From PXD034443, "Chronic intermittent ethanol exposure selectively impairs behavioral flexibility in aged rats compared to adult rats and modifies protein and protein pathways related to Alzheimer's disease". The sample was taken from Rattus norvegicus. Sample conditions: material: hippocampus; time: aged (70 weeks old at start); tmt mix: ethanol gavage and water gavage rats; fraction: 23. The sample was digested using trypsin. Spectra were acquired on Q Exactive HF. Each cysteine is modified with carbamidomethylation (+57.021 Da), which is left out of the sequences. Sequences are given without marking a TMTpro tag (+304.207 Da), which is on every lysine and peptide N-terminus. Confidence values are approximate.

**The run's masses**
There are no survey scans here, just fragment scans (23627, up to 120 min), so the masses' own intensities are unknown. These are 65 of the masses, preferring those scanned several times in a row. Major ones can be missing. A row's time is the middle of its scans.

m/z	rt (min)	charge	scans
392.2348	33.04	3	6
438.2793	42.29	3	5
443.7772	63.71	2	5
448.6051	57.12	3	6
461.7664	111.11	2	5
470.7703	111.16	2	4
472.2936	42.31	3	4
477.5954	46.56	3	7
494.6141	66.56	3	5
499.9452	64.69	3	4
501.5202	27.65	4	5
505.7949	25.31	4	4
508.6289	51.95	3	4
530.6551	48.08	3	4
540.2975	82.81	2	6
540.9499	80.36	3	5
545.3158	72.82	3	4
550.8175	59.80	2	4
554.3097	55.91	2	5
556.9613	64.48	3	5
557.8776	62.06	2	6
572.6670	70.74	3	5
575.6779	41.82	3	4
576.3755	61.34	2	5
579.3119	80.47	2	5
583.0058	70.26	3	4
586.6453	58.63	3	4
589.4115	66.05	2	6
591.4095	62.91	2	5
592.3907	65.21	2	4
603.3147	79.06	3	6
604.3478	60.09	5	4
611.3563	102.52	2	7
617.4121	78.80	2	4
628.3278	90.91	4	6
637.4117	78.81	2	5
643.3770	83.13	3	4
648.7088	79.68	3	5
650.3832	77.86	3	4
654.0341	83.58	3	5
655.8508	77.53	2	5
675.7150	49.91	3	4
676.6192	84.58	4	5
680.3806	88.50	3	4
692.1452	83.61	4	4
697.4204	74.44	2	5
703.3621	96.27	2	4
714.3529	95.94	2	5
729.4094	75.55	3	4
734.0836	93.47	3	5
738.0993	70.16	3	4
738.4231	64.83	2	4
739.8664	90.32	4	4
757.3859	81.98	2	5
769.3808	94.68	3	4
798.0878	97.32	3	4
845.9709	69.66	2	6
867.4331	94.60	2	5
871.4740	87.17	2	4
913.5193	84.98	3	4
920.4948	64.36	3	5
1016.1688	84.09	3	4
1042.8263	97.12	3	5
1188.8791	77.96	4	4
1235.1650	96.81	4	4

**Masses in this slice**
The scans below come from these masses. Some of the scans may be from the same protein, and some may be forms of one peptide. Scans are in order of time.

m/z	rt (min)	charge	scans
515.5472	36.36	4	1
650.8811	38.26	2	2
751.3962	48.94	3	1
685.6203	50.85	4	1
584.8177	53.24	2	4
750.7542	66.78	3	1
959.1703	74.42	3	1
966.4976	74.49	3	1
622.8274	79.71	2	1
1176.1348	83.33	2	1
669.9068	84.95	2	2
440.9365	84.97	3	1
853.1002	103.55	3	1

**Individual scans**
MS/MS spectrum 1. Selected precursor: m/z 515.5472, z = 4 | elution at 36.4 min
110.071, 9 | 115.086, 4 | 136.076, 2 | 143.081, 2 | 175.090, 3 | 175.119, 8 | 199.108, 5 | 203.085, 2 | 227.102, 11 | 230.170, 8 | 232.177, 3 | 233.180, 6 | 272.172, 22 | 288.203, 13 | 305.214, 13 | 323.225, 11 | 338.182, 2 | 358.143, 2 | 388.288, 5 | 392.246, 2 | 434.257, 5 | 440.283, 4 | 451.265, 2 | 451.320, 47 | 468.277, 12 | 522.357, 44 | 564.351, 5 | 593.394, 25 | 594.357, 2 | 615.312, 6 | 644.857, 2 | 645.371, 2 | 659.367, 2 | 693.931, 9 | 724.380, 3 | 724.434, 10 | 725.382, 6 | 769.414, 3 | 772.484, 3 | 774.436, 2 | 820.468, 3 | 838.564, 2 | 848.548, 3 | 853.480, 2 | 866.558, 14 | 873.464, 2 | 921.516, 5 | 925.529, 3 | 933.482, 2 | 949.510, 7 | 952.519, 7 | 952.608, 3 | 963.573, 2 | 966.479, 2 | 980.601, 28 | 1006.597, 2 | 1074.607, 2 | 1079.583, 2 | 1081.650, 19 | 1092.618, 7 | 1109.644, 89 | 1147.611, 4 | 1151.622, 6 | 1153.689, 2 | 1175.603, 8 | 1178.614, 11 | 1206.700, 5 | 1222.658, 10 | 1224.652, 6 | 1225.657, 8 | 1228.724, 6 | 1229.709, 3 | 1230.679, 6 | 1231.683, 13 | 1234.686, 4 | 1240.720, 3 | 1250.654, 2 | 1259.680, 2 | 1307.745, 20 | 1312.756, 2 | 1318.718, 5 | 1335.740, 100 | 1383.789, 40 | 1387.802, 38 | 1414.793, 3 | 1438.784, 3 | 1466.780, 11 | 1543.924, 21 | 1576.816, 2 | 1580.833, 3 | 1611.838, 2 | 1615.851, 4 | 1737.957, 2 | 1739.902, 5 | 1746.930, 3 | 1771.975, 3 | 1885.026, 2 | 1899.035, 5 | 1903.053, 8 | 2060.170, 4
Leading candidate: EKNEPEMAAK
Posterior probability: 99%
Source protein: Alpha-2-macroglobulin receptor-associated protein (Lrpap1, Q99068)
Assignments:
y1	451.320
y2	522.357
y3	593.394
y4	724.434
y5	853.480
b1	434.257
b2	866.558
b3	980.601
b4	1109.644
b5	1206.700
b6	1335.740
b7	1466.780
b8 2+	769.414
y8-H2O	1175.603
b2-H2O	848.548
b3-NH3	963.573
b4-NH3	1092.618
b6-NH3	1318.718
b6-H2O 2+	659.367
b7-NH3 2+	725.382
a2	838.564
a3	952.608
a4	1081.650
a6	1307.745
a7	1438.784
int. AA-CO	115.086
int. AA	143.081
int. MA-CO	175.090
int. EP-CO	199.108
int. MA	203.085
int. EP	227.102
int. PEM	358.143
intact tag	305.214

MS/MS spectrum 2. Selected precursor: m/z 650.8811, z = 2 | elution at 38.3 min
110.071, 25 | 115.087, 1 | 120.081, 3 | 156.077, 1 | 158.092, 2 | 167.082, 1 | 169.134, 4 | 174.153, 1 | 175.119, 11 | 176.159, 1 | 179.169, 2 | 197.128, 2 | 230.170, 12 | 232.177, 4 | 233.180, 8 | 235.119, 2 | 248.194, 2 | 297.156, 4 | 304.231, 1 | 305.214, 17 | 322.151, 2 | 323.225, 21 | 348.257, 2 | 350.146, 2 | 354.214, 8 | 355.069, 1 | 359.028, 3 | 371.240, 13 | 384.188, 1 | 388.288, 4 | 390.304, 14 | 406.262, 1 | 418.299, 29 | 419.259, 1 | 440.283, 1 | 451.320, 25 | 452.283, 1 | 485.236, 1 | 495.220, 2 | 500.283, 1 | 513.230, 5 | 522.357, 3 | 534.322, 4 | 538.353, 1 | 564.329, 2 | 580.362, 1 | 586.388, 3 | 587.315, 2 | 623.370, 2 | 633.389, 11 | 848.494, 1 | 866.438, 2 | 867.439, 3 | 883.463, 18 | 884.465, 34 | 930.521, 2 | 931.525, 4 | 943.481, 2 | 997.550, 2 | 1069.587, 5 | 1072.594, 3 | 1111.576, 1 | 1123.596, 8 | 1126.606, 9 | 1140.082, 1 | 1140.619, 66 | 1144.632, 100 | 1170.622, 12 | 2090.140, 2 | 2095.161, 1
Leading candidate: IPAQSEPVR
Posterior probability: 99%
Source protein: Vasodilator-stimulated phosphoprotein (Vasp, F7EWC1)
Assignments:
y1	175.119
y3	371.240
y4	500.283
y5	587.315
y8	883.463
b1	418.299
b3	586.388
b6	930.521
y1-NH3	158.092
y3-NH3	354.214
y8-NH3	866.438
a1	390.304
intact tag	305.214

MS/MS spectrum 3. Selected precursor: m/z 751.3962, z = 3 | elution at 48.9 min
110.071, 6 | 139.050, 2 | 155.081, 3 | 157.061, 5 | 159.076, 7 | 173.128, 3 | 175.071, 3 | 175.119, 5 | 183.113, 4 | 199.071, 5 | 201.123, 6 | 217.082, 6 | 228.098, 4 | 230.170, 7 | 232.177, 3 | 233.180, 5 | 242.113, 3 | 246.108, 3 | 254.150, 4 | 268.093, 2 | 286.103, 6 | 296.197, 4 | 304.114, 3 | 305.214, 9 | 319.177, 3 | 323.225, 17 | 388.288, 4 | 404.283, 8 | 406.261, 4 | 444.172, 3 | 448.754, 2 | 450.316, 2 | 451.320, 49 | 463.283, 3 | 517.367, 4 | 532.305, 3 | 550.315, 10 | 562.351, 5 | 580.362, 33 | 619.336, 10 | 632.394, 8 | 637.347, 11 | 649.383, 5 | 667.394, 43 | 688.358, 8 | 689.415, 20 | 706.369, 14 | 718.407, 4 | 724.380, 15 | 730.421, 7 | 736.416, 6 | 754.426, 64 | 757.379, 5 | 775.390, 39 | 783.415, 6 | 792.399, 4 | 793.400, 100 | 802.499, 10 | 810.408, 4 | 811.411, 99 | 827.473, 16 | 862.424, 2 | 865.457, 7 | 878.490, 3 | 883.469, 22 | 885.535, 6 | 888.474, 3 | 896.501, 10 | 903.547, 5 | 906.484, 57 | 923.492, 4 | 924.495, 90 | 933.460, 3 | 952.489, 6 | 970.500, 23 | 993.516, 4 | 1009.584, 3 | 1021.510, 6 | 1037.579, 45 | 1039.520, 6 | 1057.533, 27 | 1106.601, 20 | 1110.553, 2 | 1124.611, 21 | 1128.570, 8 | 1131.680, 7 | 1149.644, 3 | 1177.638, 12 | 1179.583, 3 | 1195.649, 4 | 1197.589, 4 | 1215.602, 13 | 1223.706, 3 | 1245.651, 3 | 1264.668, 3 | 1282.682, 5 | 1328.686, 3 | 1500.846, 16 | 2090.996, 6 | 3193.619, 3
Leading candidate: TGSSSSILSASSESSEK
Posterior probability: 99%
Source protein: Adenomatous polyposis coli protein (Apc, P70478)
Assignments:
y1	451.320
y2	580.362
y3	667.394
y4	754.426
y5	883.469
y6	970.500
y7	1057.533
y8	1128.570
y9	1215.602
y10	1328.686
b1	406.261
b2	463.283
b3	550.315
b4	637.347
b5	724.380
b6	811.411
b7	924.495
b8	1037.579
b9	1124.611
b10	1195.649
b11	1282.682
y2-H2O	562.351
y3-H2O	649.383
y4-H2O	736.416
y5-H2O	865.457
y6-H2O	952.489
y7-H2O	1039.520
y8-H2O	1110.553
y9-H2O	1197.589
b3-H2O	532.305
b4-H2O	619.336
b5-H2O	706.369
b6-H2O	793.400
b7-H2O	906.484
b9-H2O	1106.601
b10-H2O	1177.638
b11-H2O	1264.668
a6	783.415
a7	896.501
a8	1009.584
int. SS-H2O	157.061
int. SA	159.076
int. SI-CO	173.128
int. SS	175.071
int. SI-H2O	183.113
int. SE-H2O	199.071
int. SI	201.123
int. SE	217.082
int. SAS-H2O	228.098
int. SAS	246.108
int. SSE-H2O	286.103
int. SSE	304.114
intact tag	305.214

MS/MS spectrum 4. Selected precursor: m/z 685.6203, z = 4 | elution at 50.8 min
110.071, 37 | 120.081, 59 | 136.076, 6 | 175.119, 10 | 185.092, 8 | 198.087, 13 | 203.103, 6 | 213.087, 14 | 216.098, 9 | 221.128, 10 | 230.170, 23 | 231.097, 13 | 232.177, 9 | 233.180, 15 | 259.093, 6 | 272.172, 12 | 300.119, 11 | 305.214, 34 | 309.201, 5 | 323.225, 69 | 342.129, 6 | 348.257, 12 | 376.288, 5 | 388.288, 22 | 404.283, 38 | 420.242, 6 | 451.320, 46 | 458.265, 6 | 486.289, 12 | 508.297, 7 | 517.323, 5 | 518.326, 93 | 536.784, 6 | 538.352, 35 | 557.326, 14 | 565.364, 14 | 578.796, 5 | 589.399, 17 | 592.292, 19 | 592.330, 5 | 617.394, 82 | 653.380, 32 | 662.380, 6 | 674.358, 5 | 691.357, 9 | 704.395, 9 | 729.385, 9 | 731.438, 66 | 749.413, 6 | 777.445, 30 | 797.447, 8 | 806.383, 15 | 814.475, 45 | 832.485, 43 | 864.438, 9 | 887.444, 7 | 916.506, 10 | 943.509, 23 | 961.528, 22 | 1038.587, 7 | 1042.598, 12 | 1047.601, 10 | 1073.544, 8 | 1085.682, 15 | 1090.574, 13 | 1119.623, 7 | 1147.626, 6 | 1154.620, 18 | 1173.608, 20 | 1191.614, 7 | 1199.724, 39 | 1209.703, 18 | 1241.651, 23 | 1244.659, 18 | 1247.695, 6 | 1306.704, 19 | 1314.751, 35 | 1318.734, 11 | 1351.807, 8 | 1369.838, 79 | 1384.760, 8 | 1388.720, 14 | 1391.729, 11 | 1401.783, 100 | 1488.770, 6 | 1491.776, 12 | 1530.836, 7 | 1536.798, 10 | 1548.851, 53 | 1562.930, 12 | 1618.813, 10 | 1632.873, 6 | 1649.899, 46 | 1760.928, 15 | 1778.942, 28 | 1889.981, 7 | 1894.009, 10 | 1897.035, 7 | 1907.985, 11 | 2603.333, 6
Leading candidate: VNVNTEETFSDNKDSK
Posterior probability: 99%
Source protein: Adenomatous polyposis coli protein (Apc, P70478)
Assignments:
y1	451.320
y2	538.352
y3	653.380
y4	1085.682
y5	1199.724
y6	1314.751
y7	1401.783
y8	1548.851
y9	1649.899
y10	1778.942
y11	1907.985
b1	404.283
b2	518.326
b3	617.394
b4	731.438
b5	832.485
b6	961.528
b7	1090.574
b8	1191.614
y7-NH3	1384.760
y8-H2O	1530.836
y9-NH3	1632.873
y10-H2O	1760.928
y11-H2O	1889.981
b5-H2O	814.475
b6-H2O	943.509
b7-NH3	1073.544
b8-H2O	1173.608
a1	376.288
a3	589.399
int. NT-H2O	198.087
int. TE-CO	203.103
int. TE-H2O	213.087
int. NT	216.098
int. TE	231.097
int. EE	259.093
int. DNK	662.380
int. SDNK	749.413
F immonium	120.081
intact tag	305.214

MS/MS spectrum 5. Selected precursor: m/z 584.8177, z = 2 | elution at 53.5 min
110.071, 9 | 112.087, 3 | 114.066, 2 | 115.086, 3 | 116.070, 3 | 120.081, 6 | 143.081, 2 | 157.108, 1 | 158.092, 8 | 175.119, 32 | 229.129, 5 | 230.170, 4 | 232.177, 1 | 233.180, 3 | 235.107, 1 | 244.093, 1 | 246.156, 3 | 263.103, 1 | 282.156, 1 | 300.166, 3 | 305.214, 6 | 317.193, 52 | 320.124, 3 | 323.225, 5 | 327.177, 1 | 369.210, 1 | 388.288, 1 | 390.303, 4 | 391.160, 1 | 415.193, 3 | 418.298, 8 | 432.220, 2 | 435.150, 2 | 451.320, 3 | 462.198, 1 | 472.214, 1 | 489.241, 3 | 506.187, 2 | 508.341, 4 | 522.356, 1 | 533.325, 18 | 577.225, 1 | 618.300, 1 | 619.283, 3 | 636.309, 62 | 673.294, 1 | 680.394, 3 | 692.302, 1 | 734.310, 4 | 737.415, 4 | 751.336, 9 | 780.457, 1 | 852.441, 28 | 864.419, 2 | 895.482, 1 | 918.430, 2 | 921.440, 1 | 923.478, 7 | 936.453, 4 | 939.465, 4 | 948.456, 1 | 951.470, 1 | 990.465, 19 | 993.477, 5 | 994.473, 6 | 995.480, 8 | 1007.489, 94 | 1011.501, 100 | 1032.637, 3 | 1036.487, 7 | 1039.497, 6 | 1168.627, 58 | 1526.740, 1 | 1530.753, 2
Leading candidate: IDFGDAAR
Posterior probability: 99%
Source protein: Guanine nucleotide-binding protein G(i) subunit alpha-1 (Gnai1, P10824)
Assignments:
y1	175.119
y2	246.156
y3	317.193
y4	432.220
y5	489.241
y6	636.309
y7	751.336
b1	418.298
b2	533.325
b3	680.394
b4	737.415
b5	852.441
b6	923.478
y1-H2O	157.108
y1-NH3	158.092
y2-NH3	229.129
y3-NH3	300.166
y4-NH3	415.193
y5-NH3	472.214
y6-H2O	618.300
y6-NH3	619.283
y7-NH3	734.310
a1	390.303
a6	895.482
p	1168.627
int. AA-CO	115.086
int. AA	143.081
int. DF-CO	235.107
int. GDA	244.093
int. DF	263.103
int. DFG	320.124
int. FGDA	391.160
int. DFGD	435.150
R-NH3 immonium	112.087
F immonium	120.081
intact tag	305.214

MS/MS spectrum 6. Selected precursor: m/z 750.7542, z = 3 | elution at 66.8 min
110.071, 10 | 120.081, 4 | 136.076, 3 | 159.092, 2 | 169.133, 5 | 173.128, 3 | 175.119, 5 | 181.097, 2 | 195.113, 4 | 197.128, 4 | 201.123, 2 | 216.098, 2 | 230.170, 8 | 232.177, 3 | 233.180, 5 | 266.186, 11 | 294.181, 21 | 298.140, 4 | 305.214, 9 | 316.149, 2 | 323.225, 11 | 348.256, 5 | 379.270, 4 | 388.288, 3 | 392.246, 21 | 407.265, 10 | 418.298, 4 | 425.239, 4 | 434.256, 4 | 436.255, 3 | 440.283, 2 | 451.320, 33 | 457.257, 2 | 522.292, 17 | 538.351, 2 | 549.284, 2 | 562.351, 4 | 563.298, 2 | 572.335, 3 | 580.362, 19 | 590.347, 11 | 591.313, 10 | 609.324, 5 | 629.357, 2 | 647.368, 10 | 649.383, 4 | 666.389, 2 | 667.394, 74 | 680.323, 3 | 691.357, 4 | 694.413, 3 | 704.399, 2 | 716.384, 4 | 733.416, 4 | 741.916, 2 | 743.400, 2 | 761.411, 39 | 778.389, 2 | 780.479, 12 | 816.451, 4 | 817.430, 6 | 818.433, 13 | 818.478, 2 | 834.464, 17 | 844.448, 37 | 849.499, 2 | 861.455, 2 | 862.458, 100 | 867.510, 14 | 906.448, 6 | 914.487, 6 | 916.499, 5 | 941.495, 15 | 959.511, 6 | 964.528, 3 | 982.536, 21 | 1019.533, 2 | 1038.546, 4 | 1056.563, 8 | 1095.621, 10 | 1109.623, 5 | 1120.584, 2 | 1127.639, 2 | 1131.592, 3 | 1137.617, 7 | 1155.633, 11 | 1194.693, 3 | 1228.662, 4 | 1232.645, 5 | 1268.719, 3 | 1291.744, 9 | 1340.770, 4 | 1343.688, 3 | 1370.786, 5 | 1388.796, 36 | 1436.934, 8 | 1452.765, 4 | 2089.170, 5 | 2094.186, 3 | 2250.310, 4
Leading candidate: SPTGNTPPVIDSISEK
Posterior probability: 99%
Source protein: Adenomatous polyposis coli protein (Apc, P70478)
Assignments:
y1	451.320
y2	580.362
y3	667.394
y4	780.479
y5	867.510
y5 2+	434.256
y6	982.536
y7	1095.621
y8	1194.693
y9	1291.744
y10	1388.796
b1	392.246
b3	590.347
b4	647.368
b5	761.411
b6	862.458
b7	959.511
b8	1056.563
b9	1155.633
b10	1268.719
y3-H2O	649.383
y5-H2O	849.499
y6-H2O	964.528
y10-H2O	1370.786
b3-H2O	572.335
b4-H2O	629.357
b5-H2O	743.400
b6-H2O	844.448
b7-H2O	941.495
b8-H2O	1038.546
b9-H2O	1137.617
b12-H2O	1452.765
a3	562.351
a5	733.416
a6	834.464
a9	1127.639
int. PV-CO	169.133
int. SI-CO	173.128
int. PP	195.113
int. PV	197.128
int. SI	201.123
int. NT	216.098
int. PPV	294.181
int. IDS-H2O	298.140
int. IDS	316.149
int. PPVI	407.265
int. PVID	425.239
int. PPVID	522.292
int. PPVIDS	609.324
intact tag	305.214

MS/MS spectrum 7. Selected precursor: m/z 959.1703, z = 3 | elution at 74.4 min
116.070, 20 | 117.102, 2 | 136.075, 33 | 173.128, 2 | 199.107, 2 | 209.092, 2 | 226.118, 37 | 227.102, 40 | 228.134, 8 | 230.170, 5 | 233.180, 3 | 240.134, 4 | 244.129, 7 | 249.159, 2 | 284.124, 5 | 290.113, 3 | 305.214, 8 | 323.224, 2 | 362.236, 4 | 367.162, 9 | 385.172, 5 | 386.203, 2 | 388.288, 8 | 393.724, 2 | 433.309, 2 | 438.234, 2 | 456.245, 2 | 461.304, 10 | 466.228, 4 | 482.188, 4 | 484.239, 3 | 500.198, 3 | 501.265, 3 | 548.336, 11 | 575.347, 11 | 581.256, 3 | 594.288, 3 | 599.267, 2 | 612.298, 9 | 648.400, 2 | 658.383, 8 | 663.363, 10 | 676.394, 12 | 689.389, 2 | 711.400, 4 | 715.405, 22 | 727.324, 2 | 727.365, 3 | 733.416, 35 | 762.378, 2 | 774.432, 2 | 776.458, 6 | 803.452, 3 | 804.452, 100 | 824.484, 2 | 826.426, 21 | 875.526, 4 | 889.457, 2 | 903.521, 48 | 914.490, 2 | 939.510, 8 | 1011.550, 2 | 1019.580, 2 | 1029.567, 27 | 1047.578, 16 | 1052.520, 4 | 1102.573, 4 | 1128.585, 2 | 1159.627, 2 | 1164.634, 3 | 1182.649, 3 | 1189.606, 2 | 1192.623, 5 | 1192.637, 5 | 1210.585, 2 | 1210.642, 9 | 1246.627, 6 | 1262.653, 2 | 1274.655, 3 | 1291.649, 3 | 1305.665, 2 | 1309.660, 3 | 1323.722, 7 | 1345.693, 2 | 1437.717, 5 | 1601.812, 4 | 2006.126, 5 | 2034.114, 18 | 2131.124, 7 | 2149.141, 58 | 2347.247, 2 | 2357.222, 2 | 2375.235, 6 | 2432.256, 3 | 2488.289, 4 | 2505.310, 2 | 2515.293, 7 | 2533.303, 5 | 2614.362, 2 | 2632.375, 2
Leading candidate: GVNTGAVGSYIYDKDPEGTVQP
Posterior probability: 99%
Source protein: Cysteine-rich protein 2 (Crip2, P36201)
Assignments:
y1	116.070
y2	244.129
y5	501.265
y7	727.365
b1	362.236
b2	461.304
b3	575.347
b4	676.394
b5	733.416
b6	804.452
b7	903.521
b9	1047.578
b10	1210.642
b11	1323.722
b13	1601.812
b14	2034.114
b15	2149.141
b17	2375.235
b18	2432.256
b19	2533.303
b20	2632.375
y2-H2O	226.118
y2-NH3	227.102
y5-NH3	484.239
y6-H2O	612.298
b4-H2O	658.383
b5-H2O	715.405
b9-H2O	1029.567
b10-H2O	1192.623
b15-H2O	2131.124
b17-H2O	2357.222
b19-H2O	2515.293
b20-H2O	2614.362
a2	433.309
a4	648.400
a6	776.458
a7	875.526
a9	1019.580
a10	1182.649
a14	2006.126
a17	2347.247
a19	2505.310
int. VQ	228.134
int. PEG	284.124
int. PEGT	385.172
int. GTVQ	386.203
int. DK	548.336
int. DKD	663.363
int. YDK	711.400
int. KDPE	774.432
int. IYDK	824.484
int. YDKD	826.426
Y immonium	136.075
intact tag	305.214

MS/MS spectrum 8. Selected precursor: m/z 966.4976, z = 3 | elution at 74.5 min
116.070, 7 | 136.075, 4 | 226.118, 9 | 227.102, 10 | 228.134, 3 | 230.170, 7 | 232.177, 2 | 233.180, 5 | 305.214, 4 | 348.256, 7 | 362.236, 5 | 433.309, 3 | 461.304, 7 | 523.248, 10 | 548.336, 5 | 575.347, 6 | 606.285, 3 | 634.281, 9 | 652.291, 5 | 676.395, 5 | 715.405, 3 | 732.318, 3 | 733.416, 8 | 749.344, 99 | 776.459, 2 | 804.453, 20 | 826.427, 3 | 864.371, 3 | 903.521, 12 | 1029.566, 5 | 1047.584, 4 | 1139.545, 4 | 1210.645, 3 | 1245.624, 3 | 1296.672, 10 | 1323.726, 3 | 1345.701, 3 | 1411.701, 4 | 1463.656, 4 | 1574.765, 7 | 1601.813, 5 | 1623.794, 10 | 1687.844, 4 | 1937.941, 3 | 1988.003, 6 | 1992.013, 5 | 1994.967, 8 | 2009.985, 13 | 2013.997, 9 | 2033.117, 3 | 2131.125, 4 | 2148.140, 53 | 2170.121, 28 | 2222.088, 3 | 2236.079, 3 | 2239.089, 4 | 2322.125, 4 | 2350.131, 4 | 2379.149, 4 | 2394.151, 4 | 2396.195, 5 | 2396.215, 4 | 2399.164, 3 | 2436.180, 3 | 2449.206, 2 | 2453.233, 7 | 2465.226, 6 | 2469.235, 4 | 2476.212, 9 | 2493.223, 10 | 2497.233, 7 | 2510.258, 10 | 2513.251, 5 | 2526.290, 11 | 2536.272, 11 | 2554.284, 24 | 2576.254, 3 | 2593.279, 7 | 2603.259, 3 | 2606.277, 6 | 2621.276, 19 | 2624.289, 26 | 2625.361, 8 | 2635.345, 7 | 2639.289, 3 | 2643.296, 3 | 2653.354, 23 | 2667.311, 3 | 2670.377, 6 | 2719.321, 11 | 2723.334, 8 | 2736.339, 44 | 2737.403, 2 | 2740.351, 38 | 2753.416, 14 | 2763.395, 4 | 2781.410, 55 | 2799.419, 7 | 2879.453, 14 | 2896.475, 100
Relative to scan 7, this peptide measures about 21.98 Da heavier. Recurring here: scan 7's b5, b6, b7, b9, b10, b11, b13 and y1. Moved by the same mass: scan 7's y7 to 749.344.
Leading candidate: GVNTGAVGSYIYDKDPEGTVQP with a sodium ion in place of a proton (+21.982 Da); the site is not settled
Posterior probability: 90%
Source protein: Cysteine-rich protein 2 (Crip2, P36201)
Assignments:
y1	116.070
y6	652.291
y7	749.344
y8	864.371
y9	1296.672
y10	1411.701
y11	1574.765
y12	1687.844
y14	1937.941
y15	1994.967
y18	2222.088
b1	362.236
b2	461.304
b3	575.347
b4	676.395
b5	733.416
b6	804.453
b7	903.521
b9	1047.584
b10	1210.645
b11	1323.726
b13	1601.813
y2-H2O	226.118
y2-NH3	227.102
y6-H2O	634.281
y7-NH3	732.318
b5-H2O	715.405
b9-H2O	1029.566
b15-H2O	2131.125
a2	433.309
a6	776.459
int. GAV	228.134
int. YDKD	826.427
Y immonium	136.075
intact tag	305.214

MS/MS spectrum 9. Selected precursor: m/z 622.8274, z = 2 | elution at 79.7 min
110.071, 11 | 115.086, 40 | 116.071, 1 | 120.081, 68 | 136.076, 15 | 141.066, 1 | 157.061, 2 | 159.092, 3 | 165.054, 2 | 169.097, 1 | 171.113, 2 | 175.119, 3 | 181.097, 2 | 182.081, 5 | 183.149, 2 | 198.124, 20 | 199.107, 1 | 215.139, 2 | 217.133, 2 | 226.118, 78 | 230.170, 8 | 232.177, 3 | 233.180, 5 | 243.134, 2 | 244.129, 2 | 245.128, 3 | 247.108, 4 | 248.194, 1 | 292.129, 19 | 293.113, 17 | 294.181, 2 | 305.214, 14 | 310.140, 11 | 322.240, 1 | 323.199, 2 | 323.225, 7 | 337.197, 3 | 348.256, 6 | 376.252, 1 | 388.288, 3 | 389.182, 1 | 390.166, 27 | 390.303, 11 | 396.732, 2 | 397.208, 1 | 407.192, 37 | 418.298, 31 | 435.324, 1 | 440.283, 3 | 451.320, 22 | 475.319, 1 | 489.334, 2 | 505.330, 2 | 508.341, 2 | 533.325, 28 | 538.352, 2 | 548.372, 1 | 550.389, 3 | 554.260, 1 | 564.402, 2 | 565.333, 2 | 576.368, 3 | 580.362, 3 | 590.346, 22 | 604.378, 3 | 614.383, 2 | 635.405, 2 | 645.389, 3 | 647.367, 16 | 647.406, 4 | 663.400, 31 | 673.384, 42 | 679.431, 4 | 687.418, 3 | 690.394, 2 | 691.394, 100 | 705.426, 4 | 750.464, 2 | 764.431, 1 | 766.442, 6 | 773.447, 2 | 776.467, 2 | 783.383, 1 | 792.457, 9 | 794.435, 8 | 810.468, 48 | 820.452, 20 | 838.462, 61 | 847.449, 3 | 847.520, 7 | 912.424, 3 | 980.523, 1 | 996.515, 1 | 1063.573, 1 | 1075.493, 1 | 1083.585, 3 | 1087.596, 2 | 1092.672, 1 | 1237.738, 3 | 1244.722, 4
Leading candidate: IDGTFPQY
Posterior probability: 99%
Source protein: Adenylyltransferase and sulfurtransferase MOCS3 (Mocs3, A0ABK0L1R3)
Assignments:
y1	182.081
y2	310.140
y3	407.192
y4	554.260
b1	418.298
b2	533.325
b3	590.346
b4	691.394
b5	838.462
b7	1063.573
y2-H2O	292.129
y2-NH3	293.113
y3-H2O	389.182
y3-NH3	390.166
b4-H2O	673.384
b5-H2O	820.452
a1	390.303
a2	505.330
a4	663.400
a5	810.468
int. PQ-CO	198.124
int. FP-CO	217.133
int. PQ	226.118
int. FP	245.128
F immonium	120.081
Y immonium	136.076
intact tag	305.214

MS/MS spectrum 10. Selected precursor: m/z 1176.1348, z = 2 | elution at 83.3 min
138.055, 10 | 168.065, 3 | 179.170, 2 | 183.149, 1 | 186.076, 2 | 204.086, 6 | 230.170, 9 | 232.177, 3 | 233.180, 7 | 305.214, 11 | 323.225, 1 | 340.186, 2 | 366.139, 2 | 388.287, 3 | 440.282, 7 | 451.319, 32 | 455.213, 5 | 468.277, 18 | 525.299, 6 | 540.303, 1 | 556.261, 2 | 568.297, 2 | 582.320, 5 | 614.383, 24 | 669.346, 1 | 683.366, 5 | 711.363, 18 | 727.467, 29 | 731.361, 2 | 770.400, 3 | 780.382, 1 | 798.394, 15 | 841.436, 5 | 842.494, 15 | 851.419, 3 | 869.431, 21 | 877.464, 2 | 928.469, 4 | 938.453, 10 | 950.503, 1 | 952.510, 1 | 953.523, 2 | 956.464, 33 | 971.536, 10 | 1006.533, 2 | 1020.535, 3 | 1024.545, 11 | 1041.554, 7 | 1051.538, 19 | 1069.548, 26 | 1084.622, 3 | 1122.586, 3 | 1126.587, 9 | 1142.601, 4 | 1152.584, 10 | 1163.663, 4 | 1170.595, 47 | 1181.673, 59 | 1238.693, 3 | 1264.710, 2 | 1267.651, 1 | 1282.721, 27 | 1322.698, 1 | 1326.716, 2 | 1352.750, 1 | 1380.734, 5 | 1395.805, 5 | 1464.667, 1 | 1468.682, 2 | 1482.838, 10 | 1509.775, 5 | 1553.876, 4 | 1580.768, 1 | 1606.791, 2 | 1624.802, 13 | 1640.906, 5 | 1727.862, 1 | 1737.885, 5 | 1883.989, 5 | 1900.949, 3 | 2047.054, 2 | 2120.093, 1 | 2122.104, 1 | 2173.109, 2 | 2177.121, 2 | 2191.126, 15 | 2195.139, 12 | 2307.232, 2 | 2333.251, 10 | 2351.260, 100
Leading candidate: YGGESASITPLEDLYK
Posterior probability: 99%
Source protein: Rab GDP dissociation inhibitor beta (Gdi2, P50399)
Assignments:
y1	451.319
y2	614.383
y3	727.467
y4	842.494
y5	971.536
y6	1084.622
y7	1181.673
y8	1282.721
y9	1395.805
y10	1482.838
y11	1553.876
y12	1640.906
y15	1883.989
b1	468.277
b2	525.299
b3	582.320
b4	711.363
b5	798.394
b6	869.431
b7	956.464
b8	1069.548
b9	1170.595
b10	1267.651
b11	1380.734
b12	1509.775
b13	1624.802
b14	1737.885
b15	1900.949
y5-H2O	953.523
y7-H2O	1163.663
y8-H2O	1264.710
b5-H2O	780.382
b6-H2O	851.419
b7-H2O	938.453
b8-H2O	1051.538
b9-H2O	1152.584
b13-H2O	1606.791
a1	440.282
a4	683.366
a5	770.400
a6	841.436
a7	928.469
a8	1041.554
a9	1142.601
p	2351.260
int. PLE	340.186
int. PLED	455.213
int. PLEDL	568.297
int. PLEDLY	731.361
intact tag	305.214

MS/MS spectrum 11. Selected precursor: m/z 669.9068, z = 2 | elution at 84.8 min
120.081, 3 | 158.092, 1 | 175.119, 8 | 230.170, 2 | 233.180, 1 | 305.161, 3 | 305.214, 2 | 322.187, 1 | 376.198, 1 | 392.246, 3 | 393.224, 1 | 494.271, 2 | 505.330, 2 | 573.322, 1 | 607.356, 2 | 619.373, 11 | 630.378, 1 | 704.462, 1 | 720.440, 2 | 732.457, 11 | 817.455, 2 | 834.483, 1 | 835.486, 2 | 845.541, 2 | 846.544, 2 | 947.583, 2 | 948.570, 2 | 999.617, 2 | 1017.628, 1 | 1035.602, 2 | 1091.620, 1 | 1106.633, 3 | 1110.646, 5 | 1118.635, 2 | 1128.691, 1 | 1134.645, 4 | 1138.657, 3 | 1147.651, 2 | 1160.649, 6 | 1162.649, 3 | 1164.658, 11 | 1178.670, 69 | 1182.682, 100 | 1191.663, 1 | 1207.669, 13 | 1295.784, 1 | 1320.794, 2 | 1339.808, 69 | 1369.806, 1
Leading candidate: SLNILTAFR
Posterior probability: 99%
Source protein: Endoplasmic reticulum resident protein 29 (Erp29, P52555)
Assignments:
y1	175.119
y2	322.187
y3	393.224
y4	494.271
y5	607.356
y6	720.440
y7	834.483
b1	392.246
b2	505.330
b3	619.373
b4	732.457
b5	845.541
b7	1017.628
y1-NH3	158.092
y2-NH3	305.161
y3-NH3	376.198
y7-NH3	817.455
b7-H2O	999.617
a4	704.462
F immonium	120.081
intact tag	305.214

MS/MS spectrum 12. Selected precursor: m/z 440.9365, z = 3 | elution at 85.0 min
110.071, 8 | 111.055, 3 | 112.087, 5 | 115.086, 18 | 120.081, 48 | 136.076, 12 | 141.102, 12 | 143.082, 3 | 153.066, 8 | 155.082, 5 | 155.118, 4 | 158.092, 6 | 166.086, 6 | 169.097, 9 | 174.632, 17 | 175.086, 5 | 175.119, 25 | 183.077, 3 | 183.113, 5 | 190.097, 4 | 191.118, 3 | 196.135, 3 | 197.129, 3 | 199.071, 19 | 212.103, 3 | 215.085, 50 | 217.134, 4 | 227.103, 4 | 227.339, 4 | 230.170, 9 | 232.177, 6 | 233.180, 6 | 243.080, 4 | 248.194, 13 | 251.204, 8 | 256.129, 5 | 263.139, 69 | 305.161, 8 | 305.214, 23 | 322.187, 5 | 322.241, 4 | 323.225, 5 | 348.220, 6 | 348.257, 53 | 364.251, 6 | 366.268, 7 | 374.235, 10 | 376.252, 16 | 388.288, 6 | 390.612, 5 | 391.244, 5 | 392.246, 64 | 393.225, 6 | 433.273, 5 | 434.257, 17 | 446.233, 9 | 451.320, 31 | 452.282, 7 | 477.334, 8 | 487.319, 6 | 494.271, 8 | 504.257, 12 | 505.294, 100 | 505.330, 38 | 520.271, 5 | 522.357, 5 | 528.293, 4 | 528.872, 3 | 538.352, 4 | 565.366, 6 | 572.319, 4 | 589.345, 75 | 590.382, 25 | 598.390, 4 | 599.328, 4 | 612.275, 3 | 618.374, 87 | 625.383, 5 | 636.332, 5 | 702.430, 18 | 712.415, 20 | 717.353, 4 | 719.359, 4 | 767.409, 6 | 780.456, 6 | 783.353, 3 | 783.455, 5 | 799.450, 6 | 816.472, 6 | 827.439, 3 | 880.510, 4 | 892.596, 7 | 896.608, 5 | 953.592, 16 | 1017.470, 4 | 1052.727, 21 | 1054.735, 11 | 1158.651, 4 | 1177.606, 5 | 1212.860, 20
Relative to scan 11, this peptide measures about 18.01 Da lighter. Shared peaks include scan 11's b1, b2, y1, y2 and y3. Moved by the same mass: scan 11's y5 to 589.345, y6 to 702.430, y7 to 816.472.
Leading candidate: SLNILT[-18.0106]AFR
Posterior probability: 60%
Other contenders: anything else (40%)
Source protein: Endoplasmic reticulum resident protein 29 (Erp29, P52555), if the peptide is right
Assignments:
y1	175.119
y2	322.187
y3	393.225
y5	589.345
y6	702.430
y7	816.472
b1	392.246
b2	505.330
y1-NH3	158.092
y2-NH3	305.161
y5-NH3	572.319
y7-NH3	799.450
b2-H2O	487.319
a1	364.251
a2	477.334
R-NH3 immonium	112.087
F immonium	120.081
intact tag	305.214

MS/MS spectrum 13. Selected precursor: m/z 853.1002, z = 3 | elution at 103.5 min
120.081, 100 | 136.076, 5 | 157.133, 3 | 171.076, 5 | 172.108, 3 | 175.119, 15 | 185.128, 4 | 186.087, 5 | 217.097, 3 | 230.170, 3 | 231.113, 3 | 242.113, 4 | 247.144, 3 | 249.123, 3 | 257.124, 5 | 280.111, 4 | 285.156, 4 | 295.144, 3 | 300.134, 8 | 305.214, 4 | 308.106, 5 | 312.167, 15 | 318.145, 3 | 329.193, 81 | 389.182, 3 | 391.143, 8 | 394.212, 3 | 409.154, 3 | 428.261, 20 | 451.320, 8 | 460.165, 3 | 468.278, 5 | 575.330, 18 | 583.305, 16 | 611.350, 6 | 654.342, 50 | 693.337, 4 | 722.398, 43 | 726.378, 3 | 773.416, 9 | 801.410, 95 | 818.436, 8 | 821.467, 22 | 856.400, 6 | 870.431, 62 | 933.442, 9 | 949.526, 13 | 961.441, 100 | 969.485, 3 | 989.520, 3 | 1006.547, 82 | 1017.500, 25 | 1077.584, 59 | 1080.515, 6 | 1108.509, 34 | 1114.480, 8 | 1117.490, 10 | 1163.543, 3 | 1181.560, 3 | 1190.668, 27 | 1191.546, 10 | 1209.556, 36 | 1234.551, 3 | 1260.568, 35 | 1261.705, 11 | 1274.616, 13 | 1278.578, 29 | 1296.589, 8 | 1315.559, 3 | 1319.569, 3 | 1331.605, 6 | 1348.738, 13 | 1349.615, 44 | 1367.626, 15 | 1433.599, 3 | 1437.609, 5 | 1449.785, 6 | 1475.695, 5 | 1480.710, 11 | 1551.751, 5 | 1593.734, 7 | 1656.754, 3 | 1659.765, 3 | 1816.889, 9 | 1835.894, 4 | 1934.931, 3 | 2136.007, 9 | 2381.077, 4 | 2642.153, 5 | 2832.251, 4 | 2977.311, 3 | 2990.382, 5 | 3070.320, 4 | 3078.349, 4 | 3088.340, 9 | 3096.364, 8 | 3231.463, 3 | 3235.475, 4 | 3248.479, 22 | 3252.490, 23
Leading candidate: YDAFCFTSALAGQVFFVPGR
Posterior probability: 99%
Source protein: Hyaluronan and proteoglycan link protein 2 (Hapln2, Q9ESM2)
Assignments:
y1	175.119
y3	329.193
y4	428.261
y5	575.330
y6	722.398
y7	821.467
y8	949.526
y9	1006.547
y10	1077.584
y11	1190.668
y12	1261.705
y13	1348.738
y14	1449.785
b1	468.278
b2	583.305
b3	654.342
b4	801.410
b5	961.441
b6	1108.509
b7	1209.556
b8	1296.589
b9	1367.626
b10	1480.710
b11	1551.751
b14	1835.894
y3-NH3	312.167
y9-NH3	989.520
y16-NH3 2+	870.431
b7-H2O	1191.546
b8-H2O	1278.578
b9-H2O	1349.615
a4	773.416
a5	933.442
a6	1080.515
a7	1181.560
int. AL-CO	157.133
int. AL	185.128
int. GQ	186.087
int. FT-H2O	231.113
int. VF	247.144
int. FT	249.123
int. AGQ	257.124
int. FC-CO	280.111
int. GQV	285.156
int. FF	295.144
int. FC	308.106
int. CFT-H2O	391.143
int. VFF	394.212
int. CFT	409.154
F immonium	120.081
Y immonium	136.076
intact tag	305.214

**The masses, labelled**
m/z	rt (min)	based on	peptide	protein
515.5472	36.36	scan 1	EKNEPEMAAK	Lrpap1
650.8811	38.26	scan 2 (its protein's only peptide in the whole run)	IPAQSEPVR	Vasp (rests on one peptide)
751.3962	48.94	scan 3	TGSSSSILSASSESSEK	Apc
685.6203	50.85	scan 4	VNVNTEETFSDNKDSK	Apc
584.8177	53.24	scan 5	IDFGDAAR	Gnai1
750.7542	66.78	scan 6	SPTGNTPPVIDSISEK	Apc
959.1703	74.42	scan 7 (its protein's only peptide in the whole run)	GVNTGAVGSYIYDKDPEGTVQP	Crip2 (rests on one peptide)
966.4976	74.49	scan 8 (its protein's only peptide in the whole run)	GVNTGAVGSYIYDKDPEGTVQP + a sodium ion in place of a proton (+21.982 Da) (site open)	Crip2 (rests on one peptide)
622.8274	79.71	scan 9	IDGTFPQY	Mocs3
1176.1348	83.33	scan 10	YGGESASITPLEDLYK	Gdi2
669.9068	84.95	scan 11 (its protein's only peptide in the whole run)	SLNILTAFR	Erp29 (rests on one peptide)
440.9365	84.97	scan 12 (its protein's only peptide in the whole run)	SLNILT[-18.0106]AFR (uncertain)	Erp29, if the peptide is right (rests on one peptide)
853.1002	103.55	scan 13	YDAFCFTSALAGQVFFVPGR	Hapln2

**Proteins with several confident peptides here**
- Scans 3, 4 and 6: 3 peptides of Adenomatous polyposis coli protein (Apc, P70478). These scans cover residues 1795-1810, 2567-2583 and 2674-2689 of its 2842 residues.